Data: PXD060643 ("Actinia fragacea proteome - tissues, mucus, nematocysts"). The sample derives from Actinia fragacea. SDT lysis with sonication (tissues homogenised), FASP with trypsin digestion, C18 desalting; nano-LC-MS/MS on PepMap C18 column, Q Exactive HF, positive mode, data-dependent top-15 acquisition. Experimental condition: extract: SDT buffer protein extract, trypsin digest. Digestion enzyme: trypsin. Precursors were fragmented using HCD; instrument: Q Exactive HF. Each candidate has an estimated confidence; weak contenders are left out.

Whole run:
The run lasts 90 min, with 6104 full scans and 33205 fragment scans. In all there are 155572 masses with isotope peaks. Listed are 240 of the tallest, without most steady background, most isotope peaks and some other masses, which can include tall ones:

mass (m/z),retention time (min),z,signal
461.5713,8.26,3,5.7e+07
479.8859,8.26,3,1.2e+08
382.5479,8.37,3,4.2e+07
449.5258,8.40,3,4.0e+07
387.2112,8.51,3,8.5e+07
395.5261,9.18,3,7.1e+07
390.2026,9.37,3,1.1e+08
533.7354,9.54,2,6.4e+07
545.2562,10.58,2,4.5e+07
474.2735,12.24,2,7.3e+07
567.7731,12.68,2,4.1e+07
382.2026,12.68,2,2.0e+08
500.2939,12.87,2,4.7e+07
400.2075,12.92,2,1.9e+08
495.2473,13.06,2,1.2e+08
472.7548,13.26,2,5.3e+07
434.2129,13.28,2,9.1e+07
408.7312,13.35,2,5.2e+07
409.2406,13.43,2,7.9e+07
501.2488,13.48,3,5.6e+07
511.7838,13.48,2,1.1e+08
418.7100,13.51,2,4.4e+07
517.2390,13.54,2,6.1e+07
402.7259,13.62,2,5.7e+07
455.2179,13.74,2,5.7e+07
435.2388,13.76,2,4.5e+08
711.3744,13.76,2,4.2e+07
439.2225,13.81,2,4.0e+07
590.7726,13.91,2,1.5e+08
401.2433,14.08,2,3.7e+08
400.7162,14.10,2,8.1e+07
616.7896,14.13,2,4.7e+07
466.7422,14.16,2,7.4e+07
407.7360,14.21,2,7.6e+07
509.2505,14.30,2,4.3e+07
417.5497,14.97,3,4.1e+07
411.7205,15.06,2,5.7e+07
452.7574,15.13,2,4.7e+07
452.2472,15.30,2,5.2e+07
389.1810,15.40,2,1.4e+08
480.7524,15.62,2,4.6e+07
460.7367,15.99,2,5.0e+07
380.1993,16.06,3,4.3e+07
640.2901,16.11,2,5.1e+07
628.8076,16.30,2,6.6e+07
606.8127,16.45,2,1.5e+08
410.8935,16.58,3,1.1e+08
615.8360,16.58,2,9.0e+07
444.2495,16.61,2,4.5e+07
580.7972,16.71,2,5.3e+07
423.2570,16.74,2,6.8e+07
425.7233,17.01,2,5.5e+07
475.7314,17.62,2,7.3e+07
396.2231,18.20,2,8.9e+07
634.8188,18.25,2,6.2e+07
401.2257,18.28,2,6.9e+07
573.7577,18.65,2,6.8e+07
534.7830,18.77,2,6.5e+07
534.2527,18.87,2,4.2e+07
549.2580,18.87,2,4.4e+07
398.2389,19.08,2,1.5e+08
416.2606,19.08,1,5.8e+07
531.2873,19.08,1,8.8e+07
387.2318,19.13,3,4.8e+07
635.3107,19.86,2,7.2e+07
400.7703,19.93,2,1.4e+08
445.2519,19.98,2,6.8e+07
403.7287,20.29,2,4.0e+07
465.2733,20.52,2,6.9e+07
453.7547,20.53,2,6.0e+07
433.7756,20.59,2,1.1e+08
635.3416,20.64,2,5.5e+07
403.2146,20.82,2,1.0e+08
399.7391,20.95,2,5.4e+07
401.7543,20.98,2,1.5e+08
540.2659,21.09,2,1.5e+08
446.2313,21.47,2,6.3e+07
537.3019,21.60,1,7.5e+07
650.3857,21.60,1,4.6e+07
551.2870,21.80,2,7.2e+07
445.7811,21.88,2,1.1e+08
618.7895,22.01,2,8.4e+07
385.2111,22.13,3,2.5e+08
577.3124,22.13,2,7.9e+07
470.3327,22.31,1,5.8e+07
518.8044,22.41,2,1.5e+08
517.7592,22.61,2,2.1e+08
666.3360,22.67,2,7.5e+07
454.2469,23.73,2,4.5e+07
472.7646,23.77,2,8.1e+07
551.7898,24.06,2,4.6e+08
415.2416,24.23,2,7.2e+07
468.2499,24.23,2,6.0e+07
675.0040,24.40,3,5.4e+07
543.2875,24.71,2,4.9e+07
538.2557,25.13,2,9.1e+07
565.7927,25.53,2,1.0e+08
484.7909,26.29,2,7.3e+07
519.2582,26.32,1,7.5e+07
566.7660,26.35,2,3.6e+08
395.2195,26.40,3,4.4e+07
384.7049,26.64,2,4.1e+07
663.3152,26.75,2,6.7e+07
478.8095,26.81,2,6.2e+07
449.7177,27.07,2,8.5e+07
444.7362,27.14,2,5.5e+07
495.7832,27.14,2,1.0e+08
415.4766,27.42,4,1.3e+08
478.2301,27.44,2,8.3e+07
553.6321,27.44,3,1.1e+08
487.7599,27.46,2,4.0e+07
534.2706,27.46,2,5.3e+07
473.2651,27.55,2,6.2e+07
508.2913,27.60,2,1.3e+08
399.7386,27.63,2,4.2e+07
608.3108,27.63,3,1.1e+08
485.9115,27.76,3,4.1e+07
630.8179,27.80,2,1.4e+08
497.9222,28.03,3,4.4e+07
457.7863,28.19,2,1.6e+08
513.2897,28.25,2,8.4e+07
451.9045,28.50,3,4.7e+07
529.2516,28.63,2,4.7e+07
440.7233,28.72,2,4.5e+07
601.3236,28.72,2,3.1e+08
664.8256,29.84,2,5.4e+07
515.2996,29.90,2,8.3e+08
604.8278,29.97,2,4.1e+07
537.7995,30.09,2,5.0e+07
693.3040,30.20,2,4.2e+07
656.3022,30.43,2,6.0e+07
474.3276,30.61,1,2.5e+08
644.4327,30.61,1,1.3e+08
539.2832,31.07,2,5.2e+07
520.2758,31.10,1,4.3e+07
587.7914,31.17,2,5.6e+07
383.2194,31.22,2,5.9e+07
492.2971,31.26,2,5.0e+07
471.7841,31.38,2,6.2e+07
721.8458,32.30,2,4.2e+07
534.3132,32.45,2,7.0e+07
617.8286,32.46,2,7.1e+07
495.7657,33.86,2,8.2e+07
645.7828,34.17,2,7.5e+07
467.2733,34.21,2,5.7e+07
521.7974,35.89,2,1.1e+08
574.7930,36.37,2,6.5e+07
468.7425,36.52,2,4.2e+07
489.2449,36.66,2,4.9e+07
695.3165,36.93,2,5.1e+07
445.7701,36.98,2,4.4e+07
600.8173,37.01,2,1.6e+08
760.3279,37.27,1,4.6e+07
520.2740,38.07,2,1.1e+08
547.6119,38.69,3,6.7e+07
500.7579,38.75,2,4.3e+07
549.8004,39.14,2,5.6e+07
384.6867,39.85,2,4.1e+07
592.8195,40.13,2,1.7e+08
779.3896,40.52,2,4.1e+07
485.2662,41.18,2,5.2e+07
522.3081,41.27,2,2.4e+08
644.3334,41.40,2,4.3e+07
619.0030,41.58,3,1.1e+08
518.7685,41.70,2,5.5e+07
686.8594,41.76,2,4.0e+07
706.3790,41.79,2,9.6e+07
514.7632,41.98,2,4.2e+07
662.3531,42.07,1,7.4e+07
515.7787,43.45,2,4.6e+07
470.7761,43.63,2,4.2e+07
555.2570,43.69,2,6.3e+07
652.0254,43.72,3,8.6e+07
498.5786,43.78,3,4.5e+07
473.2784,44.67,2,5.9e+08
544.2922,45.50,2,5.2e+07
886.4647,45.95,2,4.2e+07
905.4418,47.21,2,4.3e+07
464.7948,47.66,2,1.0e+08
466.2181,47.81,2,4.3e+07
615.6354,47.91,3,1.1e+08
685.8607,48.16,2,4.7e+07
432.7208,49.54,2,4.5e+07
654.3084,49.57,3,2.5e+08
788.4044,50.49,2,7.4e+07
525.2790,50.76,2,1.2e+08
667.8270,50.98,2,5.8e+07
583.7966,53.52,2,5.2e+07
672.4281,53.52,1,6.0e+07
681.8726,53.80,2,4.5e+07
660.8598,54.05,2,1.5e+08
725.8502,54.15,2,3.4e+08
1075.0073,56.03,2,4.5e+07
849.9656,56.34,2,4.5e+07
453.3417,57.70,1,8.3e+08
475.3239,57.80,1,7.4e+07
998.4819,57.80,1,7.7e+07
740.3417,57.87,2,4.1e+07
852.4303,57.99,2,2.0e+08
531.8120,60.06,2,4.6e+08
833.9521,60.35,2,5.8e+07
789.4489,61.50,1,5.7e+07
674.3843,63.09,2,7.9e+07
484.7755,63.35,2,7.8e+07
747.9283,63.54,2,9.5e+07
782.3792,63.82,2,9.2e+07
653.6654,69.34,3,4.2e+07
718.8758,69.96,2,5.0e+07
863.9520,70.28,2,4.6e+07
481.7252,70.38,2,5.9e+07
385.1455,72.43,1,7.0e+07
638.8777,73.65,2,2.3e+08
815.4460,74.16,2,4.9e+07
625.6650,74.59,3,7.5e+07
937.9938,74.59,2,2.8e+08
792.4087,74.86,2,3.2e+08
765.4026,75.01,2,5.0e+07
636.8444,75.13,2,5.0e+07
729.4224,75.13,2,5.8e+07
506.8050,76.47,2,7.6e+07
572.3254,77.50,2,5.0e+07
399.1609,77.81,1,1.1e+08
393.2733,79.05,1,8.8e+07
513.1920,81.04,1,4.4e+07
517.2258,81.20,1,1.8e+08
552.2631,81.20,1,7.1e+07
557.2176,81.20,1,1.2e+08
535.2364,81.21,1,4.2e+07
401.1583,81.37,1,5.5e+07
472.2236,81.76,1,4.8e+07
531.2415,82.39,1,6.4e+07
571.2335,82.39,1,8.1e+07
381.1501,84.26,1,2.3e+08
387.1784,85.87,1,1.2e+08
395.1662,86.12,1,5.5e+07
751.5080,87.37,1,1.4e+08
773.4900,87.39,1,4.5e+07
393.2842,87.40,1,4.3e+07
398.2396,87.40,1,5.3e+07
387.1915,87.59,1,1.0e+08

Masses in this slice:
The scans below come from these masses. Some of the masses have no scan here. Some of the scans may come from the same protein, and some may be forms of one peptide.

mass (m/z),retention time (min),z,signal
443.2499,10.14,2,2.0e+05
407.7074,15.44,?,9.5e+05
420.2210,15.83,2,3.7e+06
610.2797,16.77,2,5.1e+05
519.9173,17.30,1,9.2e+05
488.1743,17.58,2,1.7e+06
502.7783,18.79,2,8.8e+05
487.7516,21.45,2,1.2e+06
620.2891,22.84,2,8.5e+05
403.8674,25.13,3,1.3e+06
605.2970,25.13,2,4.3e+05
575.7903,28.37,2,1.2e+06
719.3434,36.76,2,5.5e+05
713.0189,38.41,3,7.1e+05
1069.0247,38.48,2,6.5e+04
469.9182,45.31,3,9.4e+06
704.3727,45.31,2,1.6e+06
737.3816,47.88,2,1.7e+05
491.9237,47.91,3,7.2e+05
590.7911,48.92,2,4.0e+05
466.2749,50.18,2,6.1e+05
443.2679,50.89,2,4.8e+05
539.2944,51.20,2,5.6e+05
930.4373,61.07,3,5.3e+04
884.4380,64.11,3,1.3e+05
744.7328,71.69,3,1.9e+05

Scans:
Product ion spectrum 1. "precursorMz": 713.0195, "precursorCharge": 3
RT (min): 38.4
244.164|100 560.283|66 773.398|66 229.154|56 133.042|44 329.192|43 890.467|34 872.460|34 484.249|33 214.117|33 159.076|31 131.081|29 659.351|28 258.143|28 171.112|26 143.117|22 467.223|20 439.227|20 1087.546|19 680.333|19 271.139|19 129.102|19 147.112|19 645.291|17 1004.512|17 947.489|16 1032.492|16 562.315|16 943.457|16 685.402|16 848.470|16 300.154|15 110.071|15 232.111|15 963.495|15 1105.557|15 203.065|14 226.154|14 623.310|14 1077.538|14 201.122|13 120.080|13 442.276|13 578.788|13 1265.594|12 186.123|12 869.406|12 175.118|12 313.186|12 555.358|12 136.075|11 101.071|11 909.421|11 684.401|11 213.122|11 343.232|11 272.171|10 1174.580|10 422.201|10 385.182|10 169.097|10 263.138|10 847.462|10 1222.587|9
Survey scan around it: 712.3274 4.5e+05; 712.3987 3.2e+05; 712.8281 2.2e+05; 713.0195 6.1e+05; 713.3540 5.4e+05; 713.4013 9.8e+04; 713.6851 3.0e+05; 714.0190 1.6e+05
Possible identities:
1. SAVVEHGPLGGTC(+57.02)VNVGC(+57.02)VPK (confident, 99%)
From: Glutathione reductase (LOC116289952, A0A6P8HCF5, Actinia tenebrosa)
Peak identities: y1 147.112, y2 244.164, y3 343.232, y5 560.283, y6 659.351, y7 773.398, y8 872.460, y9 1032.492, b2 159.076, b3 258.143, b6 623.310, b7 680.333, b9 890.467, b10 947.489, b11 1004.512, b12 1105.557, b13 1265.594, y1-H2O 129.102, y2-H2O 226.154, b12-H2O 1087.546, a2 131.081, int. AV-CO 143.117, int. AV 171.112, int. VN-CO 186.123, int. VN 214.117, int. NVG 271.139, int. VNV 313.186, immonium H 110.071, immonium C(cam) 133.042

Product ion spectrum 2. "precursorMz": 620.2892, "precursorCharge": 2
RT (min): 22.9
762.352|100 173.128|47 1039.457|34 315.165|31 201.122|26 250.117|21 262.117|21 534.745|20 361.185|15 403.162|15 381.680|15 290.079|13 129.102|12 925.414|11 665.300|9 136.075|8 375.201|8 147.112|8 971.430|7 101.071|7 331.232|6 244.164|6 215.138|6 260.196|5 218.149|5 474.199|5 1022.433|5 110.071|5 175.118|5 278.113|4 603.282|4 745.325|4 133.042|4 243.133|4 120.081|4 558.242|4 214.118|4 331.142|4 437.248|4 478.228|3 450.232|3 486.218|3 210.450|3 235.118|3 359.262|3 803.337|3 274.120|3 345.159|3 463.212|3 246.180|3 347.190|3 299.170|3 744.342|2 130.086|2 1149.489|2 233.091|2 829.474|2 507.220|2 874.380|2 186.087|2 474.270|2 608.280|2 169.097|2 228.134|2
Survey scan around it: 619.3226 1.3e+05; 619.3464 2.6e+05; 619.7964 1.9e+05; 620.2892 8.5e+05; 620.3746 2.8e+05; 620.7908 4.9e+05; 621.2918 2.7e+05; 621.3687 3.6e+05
Possible identities:
1. TVNYPGSQMSR (confident, 99%)
From: Uncharacterized protein LOC116297518 (LOC116297518, A0A6P8I943, Actinia tenebrosa)
Peak identities: y1 175.118, y5 608.280, y6 665.300, y7 762.352, y7++ 381.680, y8 925.414, y8++ 463.212, y9 1039.457, b2 201.122, b3 315.165, b4 478.228, y7-H2O 744.342, y7-NH3 745.325, y9-NH3 1022.433, a2 173.128, a4 450.232, int. VN 214.118, int. NY-CO 250.117, int. NY 278.113, immonium Q 101.071, immonium Y 136.075

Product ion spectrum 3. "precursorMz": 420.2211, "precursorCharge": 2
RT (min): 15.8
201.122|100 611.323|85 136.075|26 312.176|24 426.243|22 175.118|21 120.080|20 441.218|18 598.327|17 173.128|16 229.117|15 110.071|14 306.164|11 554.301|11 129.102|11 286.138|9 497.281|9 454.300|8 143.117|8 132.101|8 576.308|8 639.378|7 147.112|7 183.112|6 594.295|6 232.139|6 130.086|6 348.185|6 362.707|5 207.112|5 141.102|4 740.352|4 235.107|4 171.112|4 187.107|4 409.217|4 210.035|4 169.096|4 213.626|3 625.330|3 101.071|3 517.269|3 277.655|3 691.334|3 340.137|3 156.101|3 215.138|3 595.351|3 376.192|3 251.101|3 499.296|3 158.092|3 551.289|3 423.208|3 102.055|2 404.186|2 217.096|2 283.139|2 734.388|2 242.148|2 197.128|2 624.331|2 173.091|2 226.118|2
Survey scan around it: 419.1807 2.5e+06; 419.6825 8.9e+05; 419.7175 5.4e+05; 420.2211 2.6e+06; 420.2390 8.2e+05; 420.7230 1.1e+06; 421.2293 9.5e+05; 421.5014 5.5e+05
Possible identities:
1. DLGLEHR (confident, 99%)
From: Isocitrate dehydrogenase [NADP] (LOC116303639, A0A6P8IQ88, Actinia tenebrosa)
Peak identities: y1 175.118, y2 312.176, y3 441.218, y4 554.301, y4++ 277.655, y5 611.323, y5++ 306.164, y6++ 362.707, b2 229.117, b3 286.138, y1-NH3 158.092, y3-H2O 423.208, y5-NH3 594.295, a2 201.122, int. LG-CO 143.117, int. LG 171.112, immonium E 102.055, immonium H 110.071

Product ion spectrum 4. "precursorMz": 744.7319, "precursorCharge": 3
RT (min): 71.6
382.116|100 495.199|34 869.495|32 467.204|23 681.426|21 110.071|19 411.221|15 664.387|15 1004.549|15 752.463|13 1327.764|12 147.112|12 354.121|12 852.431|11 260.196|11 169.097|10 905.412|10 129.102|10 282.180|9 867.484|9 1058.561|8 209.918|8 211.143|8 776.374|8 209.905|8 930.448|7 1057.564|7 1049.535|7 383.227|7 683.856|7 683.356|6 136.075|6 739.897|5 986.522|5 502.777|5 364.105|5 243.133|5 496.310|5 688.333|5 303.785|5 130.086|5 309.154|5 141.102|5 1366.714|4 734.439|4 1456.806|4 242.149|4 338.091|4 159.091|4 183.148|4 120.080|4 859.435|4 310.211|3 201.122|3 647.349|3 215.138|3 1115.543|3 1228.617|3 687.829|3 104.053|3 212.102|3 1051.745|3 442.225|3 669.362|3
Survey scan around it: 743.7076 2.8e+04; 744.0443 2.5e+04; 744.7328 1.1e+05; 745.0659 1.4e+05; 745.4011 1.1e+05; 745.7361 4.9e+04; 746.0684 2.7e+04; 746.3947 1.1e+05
Possible identities:
1. C(+39.99)THLPALEPLLHDAPPNILK (leaning, 70%)
2. something else (doubtful, 30%)
From: Sperm-associated antigen 6 (LOC116290057, A0A6P8HJY2, Actinia tenebrosa), if the peptide is right
Peak identities: y1 147.112, y2 260.196, y6 681.426, y7 752.463, y8 867.484, y9 1004.549, y9++ 502.777, y12 1327.764, y12++ 664.387, y13 1456.806, y16++ 869.495, b3 382.116, b4 495.199, b7 776.374, b8 905.412, b10 1115.543, b17++ 930.448, y1-H2O 129.102, y1-NH3 130.086, b3-H2O 364.105, a3 354.121, a4 467.204, int. PA-CO 141.102, int. PA 169.097, int. LP-CO 183.148, int. LP 211.143, int. PN 212.102, int. LE-CO 215.138, int. LE 243.133, int. LPA 282.180, int. PPN 309.154, int. PALE 411.221, int. PLLHDA 647.349, immonium H 110.071

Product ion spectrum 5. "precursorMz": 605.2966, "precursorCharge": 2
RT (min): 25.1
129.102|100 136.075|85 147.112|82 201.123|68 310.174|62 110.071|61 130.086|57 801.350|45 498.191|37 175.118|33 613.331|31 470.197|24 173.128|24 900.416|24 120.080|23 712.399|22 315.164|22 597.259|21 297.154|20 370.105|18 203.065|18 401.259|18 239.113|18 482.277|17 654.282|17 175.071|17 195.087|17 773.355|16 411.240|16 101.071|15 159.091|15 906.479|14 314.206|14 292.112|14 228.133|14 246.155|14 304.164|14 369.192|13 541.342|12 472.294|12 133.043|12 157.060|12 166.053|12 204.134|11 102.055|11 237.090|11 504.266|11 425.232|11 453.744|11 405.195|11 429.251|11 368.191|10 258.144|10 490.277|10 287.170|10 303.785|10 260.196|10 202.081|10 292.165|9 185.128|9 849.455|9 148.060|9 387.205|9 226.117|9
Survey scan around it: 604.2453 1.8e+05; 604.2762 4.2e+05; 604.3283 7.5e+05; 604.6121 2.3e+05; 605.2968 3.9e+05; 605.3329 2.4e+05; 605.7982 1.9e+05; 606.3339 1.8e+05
Possible identities:
1. DSTGHVGFVYK (confident, 99%)
From: Syntenin-1-like (LOC116303745, A0A6P8IQJ3, Actinia tenebrosa)
Peak identities: y1 147.112, y2 310.174, y5 613.331, y6 712.399, y7 849.455, y7++ 425.232, y8 906.479, y8++ 453.744, y9++ 504.266, b2 203.065, b5 498.191, b6 597.259, b7 654.282, b8 801.350, b9 900.416, y1-H2O 129.102, y1-NH3 130.086, y2-H2O 292.165, a2 175.071, a5 470.197, a8 773.355, int. GH 195.087, int. VGF 304.164, immonium H 110.071, immonium F 120.080, immonium Y 136.075

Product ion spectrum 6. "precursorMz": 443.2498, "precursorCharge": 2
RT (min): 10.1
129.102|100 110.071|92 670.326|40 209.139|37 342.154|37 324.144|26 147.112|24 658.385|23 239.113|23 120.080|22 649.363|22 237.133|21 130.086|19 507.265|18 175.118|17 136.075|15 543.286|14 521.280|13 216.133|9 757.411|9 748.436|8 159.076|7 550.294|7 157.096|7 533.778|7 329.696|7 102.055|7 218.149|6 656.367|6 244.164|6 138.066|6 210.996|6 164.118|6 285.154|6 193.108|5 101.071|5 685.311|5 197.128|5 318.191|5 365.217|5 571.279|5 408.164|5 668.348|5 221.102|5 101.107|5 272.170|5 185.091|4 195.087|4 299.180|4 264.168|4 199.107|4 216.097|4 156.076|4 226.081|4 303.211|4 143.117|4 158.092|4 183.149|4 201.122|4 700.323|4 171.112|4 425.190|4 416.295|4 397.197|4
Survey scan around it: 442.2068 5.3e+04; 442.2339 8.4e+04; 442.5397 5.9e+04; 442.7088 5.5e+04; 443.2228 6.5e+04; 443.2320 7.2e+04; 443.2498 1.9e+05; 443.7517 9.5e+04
Possible identities:
1. HVVGQFAK (confident, 99%)
From: Sperm-associated antigen 6 (LOC116290057, A0A6P8HJY2, Actinia tenebrosa)
Peak identities: y1 147.112, y2 218.149, y3 365.217, y5 550.294, y6 649.363, y7 748.436, b2 237.133, b5 521.280, b6 668.348, y1-H2O 129.102, y1-NH3 130.086, y2-NH3 201.122, b3-H2O 318.191, a2 209.139, int. VGQ 285.154, immonium Q 101.071, immonium K 101.107, immonium H 110.071, immonium F 120.080

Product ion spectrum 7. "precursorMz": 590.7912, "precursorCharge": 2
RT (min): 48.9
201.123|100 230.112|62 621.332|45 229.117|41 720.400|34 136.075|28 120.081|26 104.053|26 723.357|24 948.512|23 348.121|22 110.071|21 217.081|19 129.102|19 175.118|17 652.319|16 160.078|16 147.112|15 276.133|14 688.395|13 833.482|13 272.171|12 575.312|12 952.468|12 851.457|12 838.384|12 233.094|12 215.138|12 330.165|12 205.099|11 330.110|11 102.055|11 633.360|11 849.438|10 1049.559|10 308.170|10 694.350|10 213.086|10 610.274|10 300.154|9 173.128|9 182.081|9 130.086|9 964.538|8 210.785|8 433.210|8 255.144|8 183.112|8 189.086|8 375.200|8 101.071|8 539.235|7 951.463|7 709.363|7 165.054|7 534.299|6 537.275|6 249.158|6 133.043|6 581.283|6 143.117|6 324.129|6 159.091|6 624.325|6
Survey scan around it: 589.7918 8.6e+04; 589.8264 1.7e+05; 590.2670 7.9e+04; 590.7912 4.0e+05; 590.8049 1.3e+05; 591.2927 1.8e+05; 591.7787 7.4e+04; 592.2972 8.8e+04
Possible identities:
1. DLAAC(+57.02)IHGLPN (confident, 98%)
From: Isocitrate dehydrogenase [NADP] (LOC116303639, A0A6P8IQ88, Actinia tenebrosa)
Peak identities: y2 230.112, y5 537.275, y9 952.468, b2 229.117, b3 300.154, b8 838.384, b9 951.463, y2-NH3 213.086, a2 201.123, int. IHG 308.170, immonium H 110.071, immonium C(cam) 133.043

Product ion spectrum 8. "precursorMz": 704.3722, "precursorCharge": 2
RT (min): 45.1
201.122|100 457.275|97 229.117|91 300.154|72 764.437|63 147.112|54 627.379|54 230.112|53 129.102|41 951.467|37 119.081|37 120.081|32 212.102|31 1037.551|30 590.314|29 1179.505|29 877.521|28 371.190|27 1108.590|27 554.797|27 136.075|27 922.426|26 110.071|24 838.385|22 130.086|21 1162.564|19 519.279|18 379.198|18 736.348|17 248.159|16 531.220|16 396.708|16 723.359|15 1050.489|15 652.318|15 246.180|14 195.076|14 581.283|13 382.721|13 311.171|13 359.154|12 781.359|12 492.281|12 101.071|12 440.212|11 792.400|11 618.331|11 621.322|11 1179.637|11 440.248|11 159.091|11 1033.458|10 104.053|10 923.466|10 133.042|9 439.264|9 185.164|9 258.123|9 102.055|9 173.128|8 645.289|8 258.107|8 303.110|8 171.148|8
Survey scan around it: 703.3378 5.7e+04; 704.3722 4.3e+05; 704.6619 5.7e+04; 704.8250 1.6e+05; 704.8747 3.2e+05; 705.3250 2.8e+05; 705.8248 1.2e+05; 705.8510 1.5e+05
Against scan 7, this peptide measures about 227.16 Da heavier. Shared peaks include scan 7's b2, b3, b8 and b9. Moved by the same mass: that scan's y2 to 457.275 (y4 here), y5 to 764.437 (y7 here).
Possible identities:
1. DLAAC(+57.02)IHGLPNVK (confident, 99%)
From: Isocitrate dehydrogenase [NADP] (LOC116303639, A0A6P8IQ88, Actinia tenebrosa)
Peak identities: y1 147.112, y2 246.180, y4 457.275, y6 627.379, y7 764.437, y7++ 382.721, y8 877.521, y8++ 439.264, y9 1037.551, y9++ 519.279, y10 1108.590, y10++ 554.797, y11++ 590.314, b2 229.117, b3 300.154, b4 371.190, b5 531.220, b7 781.359, b8 838.385, b9 951.467, b11 1162.564, y1-H2O 129.102, y1-NH3 130.086, y4-NH3 440.248, a2 201.122, a9 923.466, int. PN 212.102, int. AAC(+57.02) 303.110, int. PNV 311.171, immonium H 110.071, immonium C(cam) 133.042

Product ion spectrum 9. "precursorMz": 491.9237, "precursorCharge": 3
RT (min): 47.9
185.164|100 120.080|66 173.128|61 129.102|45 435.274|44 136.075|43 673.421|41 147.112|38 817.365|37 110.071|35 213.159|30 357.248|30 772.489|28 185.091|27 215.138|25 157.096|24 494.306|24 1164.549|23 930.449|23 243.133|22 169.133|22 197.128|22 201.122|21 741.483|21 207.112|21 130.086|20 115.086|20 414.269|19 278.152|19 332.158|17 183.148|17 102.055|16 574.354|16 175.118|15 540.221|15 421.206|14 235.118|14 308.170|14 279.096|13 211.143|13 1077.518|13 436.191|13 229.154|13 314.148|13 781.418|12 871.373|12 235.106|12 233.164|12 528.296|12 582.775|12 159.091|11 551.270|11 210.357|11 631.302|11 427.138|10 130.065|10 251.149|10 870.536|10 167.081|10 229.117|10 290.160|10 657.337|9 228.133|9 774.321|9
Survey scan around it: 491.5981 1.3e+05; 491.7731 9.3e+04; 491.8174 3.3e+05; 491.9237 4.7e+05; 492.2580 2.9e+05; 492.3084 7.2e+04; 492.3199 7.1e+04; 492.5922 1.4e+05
Possible identities:
1. IVPSFIC(+57.02)EHIMK (confident, 99%)
From: Syntenin-1-like (LOC116303745, A0A6P8IQJ3, Actinia tenebrosa)
Peak identities: y1 147.112, y2 278.152, y4 528.296, y5 657.337, y6 817.365, y7 930.449, y8 1077.518, y9 1164.549, y9++ 582.775, y10++ 631.302, y10+++ 421.206, b2 213.159, y1-H2O 129.102, y1-NH3 130.086, a2 185.164, int. PSF-H2O 314.148, int. PSF 332.158, int. C(+57.02)EH 427.138, int. IC(+57.02)EH 540.221, immonium E 102.055, immonium H 110.071, immonium F 120.080

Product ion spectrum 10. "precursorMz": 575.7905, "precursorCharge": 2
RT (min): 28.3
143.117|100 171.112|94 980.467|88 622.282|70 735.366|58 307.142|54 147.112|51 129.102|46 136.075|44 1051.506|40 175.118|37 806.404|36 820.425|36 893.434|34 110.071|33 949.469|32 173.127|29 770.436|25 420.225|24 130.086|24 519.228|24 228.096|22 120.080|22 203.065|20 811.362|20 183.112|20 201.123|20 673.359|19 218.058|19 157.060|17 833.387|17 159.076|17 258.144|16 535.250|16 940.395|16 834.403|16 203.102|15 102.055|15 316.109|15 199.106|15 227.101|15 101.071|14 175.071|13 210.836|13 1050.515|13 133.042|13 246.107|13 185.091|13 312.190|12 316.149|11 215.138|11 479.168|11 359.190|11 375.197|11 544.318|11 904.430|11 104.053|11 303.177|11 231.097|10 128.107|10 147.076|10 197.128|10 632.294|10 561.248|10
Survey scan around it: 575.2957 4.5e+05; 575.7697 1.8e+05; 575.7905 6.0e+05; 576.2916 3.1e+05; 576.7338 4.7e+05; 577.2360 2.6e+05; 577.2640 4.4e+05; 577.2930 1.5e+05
Possible identities:
1. VASSALSDIC(+57.02)K (confident, 99%)
From: Sperm-associated antigen 6 (LOC116290057, A0A6P8HJY2, Actinia tenebrosa)
Peak identities: y1 147.112, y2 307.142, y3 420.225, y4 535.250, y5 622.282, y6 735.366, y7 806.404, y8 893.434, y9 980.467, y10 1051.506, b2 171.112, b3 258.144, y1-H2O 129.102, y1-NH3 130.086, a2 143.117, int. SS-CO 147.076, int. SS-H2O 157.060, int. AS 159.076, int. LS-CO 173.127, int. SS 175.071, int. LS-H2O 183.112, int. LS 201.123, int. SD 203.065, int. ASS-H2O 228.096, int. ASS 246.107, int. LSD 316.149, int. SSAL 359.190, immonium C(cam) 133.042

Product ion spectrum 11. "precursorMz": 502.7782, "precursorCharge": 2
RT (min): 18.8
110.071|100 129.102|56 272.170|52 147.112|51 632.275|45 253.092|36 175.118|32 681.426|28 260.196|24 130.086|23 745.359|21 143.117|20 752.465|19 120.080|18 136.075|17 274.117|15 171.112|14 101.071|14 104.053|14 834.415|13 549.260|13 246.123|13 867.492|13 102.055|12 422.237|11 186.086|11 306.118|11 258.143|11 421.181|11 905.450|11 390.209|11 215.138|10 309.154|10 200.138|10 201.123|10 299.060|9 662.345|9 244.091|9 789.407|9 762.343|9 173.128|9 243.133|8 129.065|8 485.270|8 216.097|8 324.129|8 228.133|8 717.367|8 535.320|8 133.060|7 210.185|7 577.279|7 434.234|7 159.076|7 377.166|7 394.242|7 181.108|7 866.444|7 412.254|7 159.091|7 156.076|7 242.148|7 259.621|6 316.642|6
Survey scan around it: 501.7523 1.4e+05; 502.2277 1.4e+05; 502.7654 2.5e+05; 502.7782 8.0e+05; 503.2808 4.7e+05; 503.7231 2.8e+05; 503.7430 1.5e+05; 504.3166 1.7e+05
Possible identities:
1. HDAPPNILK (confident, 99%)
From: Sperm-associated antigen 6 (LOC116290057, A0A6P8HJY2, Actinia tenebrosa)
Peak identities: y1 147.112, y2 260.196, y6 681.426, y7 752.465, y8 867.492, b2 253.092, b3 324.129, b4 421.181, b5++ 259.621, b6 632.275, b6++ 316.642, b7 745.359, y1-H2O 129.102, y1-NH3 130.086, b3-H2O 306.118, a7 717.367, int. NI-CO 200.138, int. NI 228.133, int. PPN 309.154, int. PPNI 422.237, int. PPNIL 535.320, immonium H 110.071

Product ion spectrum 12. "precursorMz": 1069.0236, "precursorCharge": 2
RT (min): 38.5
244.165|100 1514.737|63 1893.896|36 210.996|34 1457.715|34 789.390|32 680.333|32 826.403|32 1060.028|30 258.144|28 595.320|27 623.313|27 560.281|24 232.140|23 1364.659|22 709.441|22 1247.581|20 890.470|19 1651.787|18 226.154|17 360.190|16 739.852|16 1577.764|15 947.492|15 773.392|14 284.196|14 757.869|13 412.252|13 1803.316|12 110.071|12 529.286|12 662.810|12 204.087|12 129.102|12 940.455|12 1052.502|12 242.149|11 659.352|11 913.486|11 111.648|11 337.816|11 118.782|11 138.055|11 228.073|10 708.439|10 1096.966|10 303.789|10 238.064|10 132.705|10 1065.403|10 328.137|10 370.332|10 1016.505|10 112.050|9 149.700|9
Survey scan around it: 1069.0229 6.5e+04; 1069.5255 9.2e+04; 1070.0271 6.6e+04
The same neutral mass as scan 1, in a different charge state and at about the same time. The peaks in common include scan 1's b6, b7, b9, b10, y2, y5, y6 and y7.
Possible identities:
1. SAVVEHGPLGGTC(+57.02)VNVGC(+57.02)VPK (confident, 99%)
From: Glutathione reductase (LOC116289952, A0A6P8HCF5, Actinia tenebrosa)
Peak identities: y2 244.165, y5 560.281, y6 659.352, y7 773.392, y12 1247.581, y14 1457.715, y15 1514.737, y15++ 757.869, y16 1651.787, y16++ 826.403, y18++ 940.455, b3 258.144, b6 623.313, b7 680.333, b9 890.470, b10 947.492, b14 1364.659, b15++ 739.852, b16 1577.764, b16++ 789.390, b19 1893.896, y1-H2O 129.102, y2-H2O 226.154, y20-H2O++ 1016.505, a6 595.320, parent-H2O++ 1060.028, immonium H 110.071

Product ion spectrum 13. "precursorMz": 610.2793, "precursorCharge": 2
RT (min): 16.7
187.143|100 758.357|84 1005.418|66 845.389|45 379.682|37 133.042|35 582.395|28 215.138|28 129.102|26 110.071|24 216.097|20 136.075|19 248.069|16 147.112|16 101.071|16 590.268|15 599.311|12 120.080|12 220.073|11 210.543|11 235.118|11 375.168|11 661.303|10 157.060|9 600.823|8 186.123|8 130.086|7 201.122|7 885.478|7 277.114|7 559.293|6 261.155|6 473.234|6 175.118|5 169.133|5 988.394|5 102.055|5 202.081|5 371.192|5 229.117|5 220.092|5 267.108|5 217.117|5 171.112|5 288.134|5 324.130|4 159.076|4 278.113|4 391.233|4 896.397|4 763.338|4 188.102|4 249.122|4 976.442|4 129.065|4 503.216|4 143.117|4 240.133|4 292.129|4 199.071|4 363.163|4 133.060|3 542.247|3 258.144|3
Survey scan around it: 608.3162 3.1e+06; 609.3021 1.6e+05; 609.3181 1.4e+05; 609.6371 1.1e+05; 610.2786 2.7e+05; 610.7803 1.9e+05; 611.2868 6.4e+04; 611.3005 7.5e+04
Possible identities:
1. TIC(+57.02)SPAGC(+57.02)RPT (confident, 99%)
From: Uncharacterized protein LOC116297518 (LOC116297518, A0A6P8I943, Actinia tenebrosa)
Peak identities: y2 217.117, y5 590.268, y6 661.303, y7 758.357, y7++ 379.682, y8 845.389, y9 1005.418, y9++ 503.216, b2 215.138, b3 375.168, y1-H2O 102.055, y9-NH3 988.394, a2 187.143, int. AG-CO 101.071, int. AG 129.065, int. C(+57.02)S-CO 220.073, int. C(+57.02)S 248.069, int. PAGC(+57.02)R 542.247, immonium C(cam) 133.042

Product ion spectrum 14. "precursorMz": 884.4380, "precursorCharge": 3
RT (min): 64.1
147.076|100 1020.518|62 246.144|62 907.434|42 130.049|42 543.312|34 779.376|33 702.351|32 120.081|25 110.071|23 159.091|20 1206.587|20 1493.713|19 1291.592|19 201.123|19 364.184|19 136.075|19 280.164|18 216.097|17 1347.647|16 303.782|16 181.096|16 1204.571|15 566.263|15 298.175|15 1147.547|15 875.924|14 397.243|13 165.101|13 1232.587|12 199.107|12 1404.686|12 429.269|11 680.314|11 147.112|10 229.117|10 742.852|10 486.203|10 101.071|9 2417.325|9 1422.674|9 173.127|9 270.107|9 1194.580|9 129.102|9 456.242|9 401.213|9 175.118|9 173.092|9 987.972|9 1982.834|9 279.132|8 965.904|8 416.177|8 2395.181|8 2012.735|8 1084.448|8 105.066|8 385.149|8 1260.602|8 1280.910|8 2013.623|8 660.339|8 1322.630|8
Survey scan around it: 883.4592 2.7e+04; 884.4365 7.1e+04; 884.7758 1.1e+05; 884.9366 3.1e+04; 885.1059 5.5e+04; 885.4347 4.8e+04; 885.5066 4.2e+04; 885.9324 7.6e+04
Possible identities:
1. HSGQGVNVQIWDTAQTIDGTPTVVQ (fairly confident, 90%)
From: Uncharacterized protein LOC116297518 (LOC116297518, A0A6P8I943, Actinia tenebrosa)
Peak identities: y1 147.076, y2 246.144, y5 543.312, b6 566.263, b7 680.314, b8 779.376, b9 907.434, b10 1020.518, b11 1206.587, b13 1422.674, b14 1493.713, y1-NH3 130.049, y2-NH3 229.117, b23-H2O++ 1194.580, int. TA 173.092, int. TV-CO 173.127, int. TP-H2O 181.096, int. TP 199.107, int. TV 201.123, int. PTV-H2O 280.164, int. PTV 298.175, int. PTVV 397.243, int. DTAQ 416.177, immonium Q 101.071, immonium H 110.071, immonium W 159.091

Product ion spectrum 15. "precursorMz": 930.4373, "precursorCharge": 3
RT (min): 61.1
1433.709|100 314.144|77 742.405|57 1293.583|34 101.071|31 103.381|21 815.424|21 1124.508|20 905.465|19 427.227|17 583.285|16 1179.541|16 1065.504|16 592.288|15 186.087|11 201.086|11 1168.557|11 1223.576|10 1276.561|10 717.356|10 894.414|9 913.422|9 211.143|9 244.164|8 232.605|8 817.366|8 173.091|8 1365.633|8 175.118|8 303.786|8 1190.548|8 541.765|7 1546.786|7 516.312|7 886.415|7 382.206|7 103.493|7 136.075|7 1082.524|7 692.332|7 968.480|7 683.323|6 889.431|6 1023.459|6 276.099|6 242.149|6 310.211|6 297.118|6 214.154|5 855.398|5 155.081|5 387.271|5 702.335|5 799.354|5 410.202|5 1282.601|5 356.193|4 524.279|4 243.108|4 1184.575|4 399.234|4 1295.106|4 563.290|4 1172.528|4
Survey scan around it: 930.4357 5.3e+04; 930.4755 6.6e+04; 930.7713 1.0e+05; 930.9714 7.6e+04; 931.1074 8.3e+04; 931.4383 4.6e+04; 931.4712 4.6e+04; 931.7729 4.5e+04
Possible identities:
1. AEPGSALHEYINTINNC(+57.02)YPEEIVR (fairly confident, 90%)
From: Sperm-associated antigen 6 (LOC116290057, A0A6P8HJY2, Actinia tenebrosa)
Peak identities: y1 175.118, y3 387.271, y4 516.312, y6 742.405, y7 905.465, y8 1065.504, y9 1179.541, y10 1293.583, b2 201.086, b11 1168.557, b12 1282.601, b13++ 692.332, y10-NH3 1276.561, b13-H2O 1365.633, b13-H2O++ 683.323, a2 173.091, int. PGSALH 563.290, immonium Y 136.075
Apparently also in the isolation window: ANQLPLVTEFSDETAPK (2+, m/z 930.47): b2 186.087, y2 244.164, b3 314.144, b4 427.227, b5 524.279, y8 894.414, y9 1023.459, y10 1124.508, y11 1223.576, y13 1433.709, y14 1546.786

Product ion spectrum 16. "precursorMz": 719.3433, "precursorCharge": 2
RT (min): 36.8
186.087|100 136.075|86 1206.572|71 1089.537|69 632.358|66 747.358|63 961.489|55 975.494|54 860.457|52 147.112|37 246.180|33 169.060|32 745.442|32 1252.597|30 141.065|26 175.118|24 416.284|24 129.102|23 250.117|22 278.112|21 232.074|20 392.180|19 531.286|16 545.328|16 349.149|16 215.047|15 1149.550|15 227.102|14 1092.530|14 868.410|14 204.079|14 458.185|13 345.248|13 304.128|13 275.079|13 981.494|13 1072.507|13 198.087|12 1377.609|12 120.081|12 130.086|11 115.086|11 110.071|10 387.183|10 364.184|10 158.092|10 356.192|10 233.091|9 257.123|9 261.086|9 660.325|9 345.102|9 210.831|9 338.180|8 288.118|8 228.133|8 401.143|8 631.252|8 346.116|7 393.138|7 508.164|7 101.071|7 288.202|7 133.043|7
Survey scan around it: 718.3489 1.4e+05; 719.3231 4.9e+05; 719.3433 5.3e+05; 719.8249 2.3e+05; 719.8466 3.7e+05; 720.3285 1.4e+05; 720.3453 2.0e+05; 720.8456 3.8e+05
Possible identities:
1. ANYNDDLSEAVVK (confident, 99%)
From: Sperm-associated antigen 6 (LOC116290057, A0A6P8HJY2, Actinia tenebrosa)
Peak identities: y1 147.112, y2 246.180, y3 345.248, y4 416.284, y5 545.328, y6 632.358, y7 745.442, y9 975.494, y10 1089.537, y11 1252.597, b2 186.087, b3 349.149, y1-H2O 129.102, y1-NH3 130.086, y10-NH3 1072.507, b2-NH3 169.060, a2 158.092, int. NY-CO 250.117, int. NY 278.112, int. SEA 288.118, int. NDD 345.102, int. SEAV 387.183, int. YND 393.138, int. NDDL 458.185, int. YNDD 508.164, immonium Y 136.075

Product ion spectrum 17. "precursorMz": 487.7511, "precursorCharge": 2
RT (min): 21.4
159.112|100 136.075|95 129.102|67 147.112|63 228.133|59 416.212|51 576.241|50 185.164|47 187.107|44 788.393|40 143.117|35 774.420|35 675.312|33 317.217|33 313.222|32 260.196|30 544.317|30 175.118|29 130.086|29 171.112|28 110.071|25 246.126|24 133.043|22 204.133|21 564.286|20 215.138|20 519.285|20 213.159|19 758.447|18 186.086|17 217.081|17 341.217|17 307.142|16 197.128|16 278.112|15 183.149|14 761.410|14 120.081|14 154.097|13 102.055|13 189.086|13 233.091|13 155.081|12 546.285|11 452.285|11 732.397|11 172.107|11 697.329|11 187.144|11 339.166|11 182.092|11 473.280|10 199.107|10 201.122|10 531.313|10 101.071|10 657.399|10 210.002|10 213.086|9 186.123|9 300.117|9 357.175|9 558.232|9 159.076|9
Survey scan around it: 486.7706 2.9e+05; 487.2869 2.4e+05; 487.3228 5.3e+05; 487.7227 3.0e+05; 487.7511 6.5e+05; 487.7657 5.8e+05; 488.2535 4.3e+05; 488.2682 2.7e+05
Possible identities:
1. SVLVC(+57.02)PDGK (confident, 99%)
From: Isocitrate dehydrogenase [NADP] (LOC116303639, A0A6P8IQ88, Actinia tenebrosa)
Peak identities: y1 147.112, y2 204.133, y4 416.212, y5 576.241, y6 675.312, y7 788.393, b2 187.107, y1-H2O 129.102, y1-NH3 130.086, y2-H2O 186.123, y5-H2O 558.232, a2 159.112, immonium C(cam) 133.043

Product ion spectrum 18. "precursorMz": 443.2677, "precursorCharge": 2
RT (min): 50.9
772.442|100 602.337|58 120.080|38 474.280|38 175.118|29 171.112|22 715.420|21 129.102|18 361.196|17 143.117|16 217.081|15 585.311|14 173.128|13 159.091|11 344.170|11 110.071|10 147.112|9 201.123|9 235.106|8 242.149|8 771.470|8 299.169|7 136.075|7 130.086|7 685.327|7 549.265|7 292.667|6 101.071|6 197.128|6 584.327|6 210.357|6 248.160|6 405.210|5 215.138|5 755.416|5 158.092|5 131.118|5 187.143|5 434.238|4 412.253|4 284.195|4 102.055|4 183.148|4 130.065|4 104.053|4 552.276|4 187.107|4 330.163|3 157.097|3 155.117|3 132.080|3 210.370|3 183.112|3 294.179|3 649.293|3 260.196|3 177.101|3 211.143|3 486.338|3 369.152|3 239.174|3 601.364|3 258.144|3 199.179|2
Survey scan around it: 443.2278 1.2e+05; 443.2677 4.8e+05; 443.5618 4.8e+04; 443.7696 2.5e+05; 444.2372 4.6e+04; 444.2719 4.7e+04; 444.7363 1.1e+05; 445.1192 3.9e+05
Possible identities:
1. LGLQIWR (confident, 99%)
From: Gelsolin-like protein 1 (LOC116300249, A0A6P8I8P5, Actinia tenebrosa)
Peak identities: y1 175.118, y2 361.196, y3 474.280, y4 602.337, y5 715.420, y6 772.442, b2 171.112, b3 284.195, b4 412.253, y1-NH3 158.092, y2-NH3 344.170, y4-H2O 584.327, y4-NH3 585.311, y6-NH3 755.416, a2 143.117, int. LQ 242.149, int. GLQ 299.169, immonium Q 101.071, immonium W 159.091

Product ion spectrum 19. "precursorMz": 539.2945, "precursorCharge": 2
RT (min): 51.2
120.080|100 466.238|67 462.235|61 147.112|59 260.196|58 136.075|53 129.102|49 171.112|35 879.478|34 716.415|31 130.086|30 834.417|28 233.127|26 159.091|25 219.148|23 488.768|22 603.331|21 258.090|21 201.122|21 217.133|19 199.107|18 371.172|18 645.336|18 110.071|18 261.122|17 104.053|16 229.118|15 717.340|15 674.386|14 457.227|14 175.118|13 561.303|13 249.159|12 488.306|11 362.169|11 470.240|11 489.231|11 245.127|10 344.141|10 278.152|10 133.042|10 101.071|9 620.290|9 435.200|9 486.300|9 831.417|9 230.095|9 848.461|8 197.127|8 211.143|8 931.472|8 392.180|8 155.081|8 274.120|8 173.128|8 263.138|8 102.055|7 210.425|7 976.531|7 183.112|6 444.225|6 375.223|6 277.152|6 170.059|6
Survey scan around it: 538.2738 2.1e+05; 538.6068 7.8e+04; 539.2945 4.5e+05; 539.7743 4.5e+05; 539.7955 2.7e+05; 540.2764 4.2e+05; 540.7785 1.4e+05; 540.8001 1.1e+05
Possible identities:
1. TPYLDLDIK (confident, 99%)
From: Isocitrate dehydrogenase [NADP] (LOC116303639, A0A6P8IQ88, Actinia tenebrosa)
Peak identities: y1 147.112, y2 260.196, y3 375.223, y4 488.306, y5 603.331, y6 716.415, y7 879.478, y8 976.531, y8++ 488.768, b2 199.107, b3 362.169, b8 931.472, y1-H2O 129.102, y1-NH3 130.086, a2 171.112, int. DLD 344.141, int. YLD 392.180, int. LDLD 457.227, int. PYLD 489.231, int. PYLDLD 717.340, immonium Y 136.075

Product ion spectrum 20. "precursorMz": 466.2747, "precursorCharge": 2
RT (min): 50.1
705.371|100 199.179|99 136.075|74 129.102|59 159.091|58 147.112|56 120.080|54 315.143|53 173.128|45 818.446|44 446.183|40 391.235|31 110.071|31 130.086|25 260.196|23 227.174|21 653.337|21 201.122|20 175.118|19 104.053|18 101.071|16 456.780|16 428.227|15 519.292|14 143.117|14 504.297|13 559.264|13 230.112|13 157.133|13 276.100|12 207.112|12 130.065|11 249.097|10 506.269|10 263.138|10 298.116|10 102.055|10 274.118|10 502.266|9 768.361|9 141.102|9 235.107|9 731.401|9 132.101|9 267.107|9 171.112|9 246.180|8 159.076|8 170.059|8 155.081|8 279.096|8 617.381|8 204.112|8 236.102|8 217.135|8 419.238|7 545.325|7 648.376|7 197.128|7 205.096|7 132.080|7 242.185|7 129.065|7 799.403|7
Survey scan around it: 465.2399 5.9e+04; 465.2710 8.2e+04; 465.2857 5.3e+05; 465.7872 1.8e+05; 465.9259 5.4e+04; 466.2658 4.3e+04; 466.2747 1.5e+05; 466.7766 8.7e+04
Possible identities:
1. IIWQMIK (confident, 99%)
From: Isocitrate dehydrogenase [NADP] (LOC116303639, A0A6P8IQ88, Actinia tenebrosa)
Peak identities: y1 147.112, y2 260.196, y3 391.235, y4 519.292, y5 705.371, b2 227.174, y1-H2O 129.102, y1-NH3 130.086, y2-H2O 242.185, y4-NH3 502.266, a2 199.179, int. IWQ 428.227, int. WQM 446.183, int. IWQM 559.264, immonium Q 101.071, immonium M 104.053, immonium W 159.091

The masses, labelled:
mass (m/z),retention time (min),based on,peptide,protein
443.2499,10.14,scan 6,HVVGQFAK,Sperm-associated antigen 6 (A0A6P8HJY2)
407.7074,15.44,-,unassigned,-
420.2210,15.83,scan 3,DLGLEHR,Isocitrate dehydrogenase [NADP] (A0A6P8IQ88)
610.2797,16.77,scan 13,TIC(+57.02)SPAGC(+57.02)RPT,Uncharacterized protein LOC116297518 (A0A6P8I943)
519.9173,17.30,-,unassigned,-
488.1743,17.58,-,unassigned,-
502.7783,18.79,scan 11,HDAPPNILK,Sperm-associated antigen 6 (A0A6P8HJY2)
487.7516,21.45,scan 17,SVLVC(+57.02)PDGK,Isocitrate dehydrogenase [NADP] (A0A6P8IQ88)
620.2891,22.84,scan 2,TVNYPGSQMSR,Uncharacterized protein LOC116297518 (A0A6P8I943)
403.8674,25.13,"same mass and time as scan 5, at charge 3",DSTGHVGFVYK,Syntenin-1-like (A0A6P8IQJ3)
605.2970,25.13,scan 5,DSTGHVGFVYK,Syntenin-1-like (A0A6P8IQJ3)
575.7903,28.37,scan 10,VASSALSDIC(+57.02)K,Sperm-associated antigen 6 (A0A6P8HJY2)
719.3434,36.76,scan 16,ANYNDDLSEAVVK,Sperm-associated antigen 6 (A0A6P8HJY2)
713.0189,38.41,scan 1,SAVVEHGPLGGTC(+57.02)VNVGC(+57.02)VPK,Glutathione reductase (A0A6P8HCF5)
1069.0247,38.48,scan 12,SAVVEHGPLGGTC(+57.02)VNVGC(+57.02)VPK,Glutathione reductase (A0A6P8HCF5)
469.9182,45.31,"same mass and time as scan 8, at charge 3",DLAAC(+57.02)IHGLPNVK,Isocitrate dehydrogenase [NADP] (A0A6P8IQ88)
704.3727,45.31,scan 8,DLAAC(+57.02)IHGLPNVK,Isocitrate dehydrogenase [NADP] (A0A6P8IQ88)
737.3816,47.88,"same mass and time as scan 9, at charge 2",IVPSFIC(+57.02)EHIMK,Syntenin-1-like (A0A6P8IQJ3)
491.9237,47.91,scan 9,IVPSFIC(+57.02)EHIMK,Syntenin-1-like (A0A6P8IQJ3)
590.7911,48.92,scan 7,DLAAC(+57.02)IHGLPN,Isocitrate dehydrogenase [NADP] (A0A6P8IQ88)
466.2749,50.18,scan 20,IIWQMIK,Isocitrate dehydrogenase [NADP] (A0A6P8IQ88)
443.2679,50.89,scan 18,LGLQIWR,Gelsolin-like protein 1 (A0A6P8I8P5)
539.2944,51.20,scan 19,TPYLDLDIK,Isocitrate dehydrogenase [NADP] (A0A6P8IQ88)
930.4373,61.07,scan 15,AEPGSALHEYINTINNC(+57.02)YPEEIVR,Sperm-associated antigen 6 (A0A6P8HJY2)
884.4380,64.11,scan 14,HSGQGVNVQIWDTAQTIDGTPTVVQ,Uncharacterized protein LOC116297518 (A0A6P8I943)
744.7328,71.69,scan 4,C(+39.99)THLPALEPLLHDAPPNILK (uncertain),"Sperm-associated antigen 6 (A0A6P8HJY2), if the peptide is right"

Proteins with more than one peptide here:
- Scans 2, 13 and 14: 3 peptides of Uncharacterized protein LOC116297518 (LOC116297518, A0A6P8I943, Actinia tenebrosa). These scans cover residues 101-111, 206-230 and 232-242 of its 272 residues.
- Scans 3, 7, 8, 17, 19 and 20: 6 peptides of Isocitrate dehydrogenase [NADP] (LOC116303639, A0A6P8IQ88, Actinia tenebrosa). These scans cover residues 59-65, 70-78, 81-87, 330-338 and 412-424 of its 448 residues.
- Scans 5 and 9: 2 peptides of Syntenin-1-like (LOC116303745, A0A6P8IQJ3, Actinia tenebrosa). These scans cover residues 209-219 and 274-285 of its 303 residues.
- Scans 6, 10, 11, 15 and 16: 5 peptides of Sperm-associated antigen 6 (LOC116290057, A0A6P8HJY2, Actinia tenebrosa). These scans cover residues 69-81, 186-196, 422-438 and 464-487 of its 508 residues. Scan 4 may belong here too.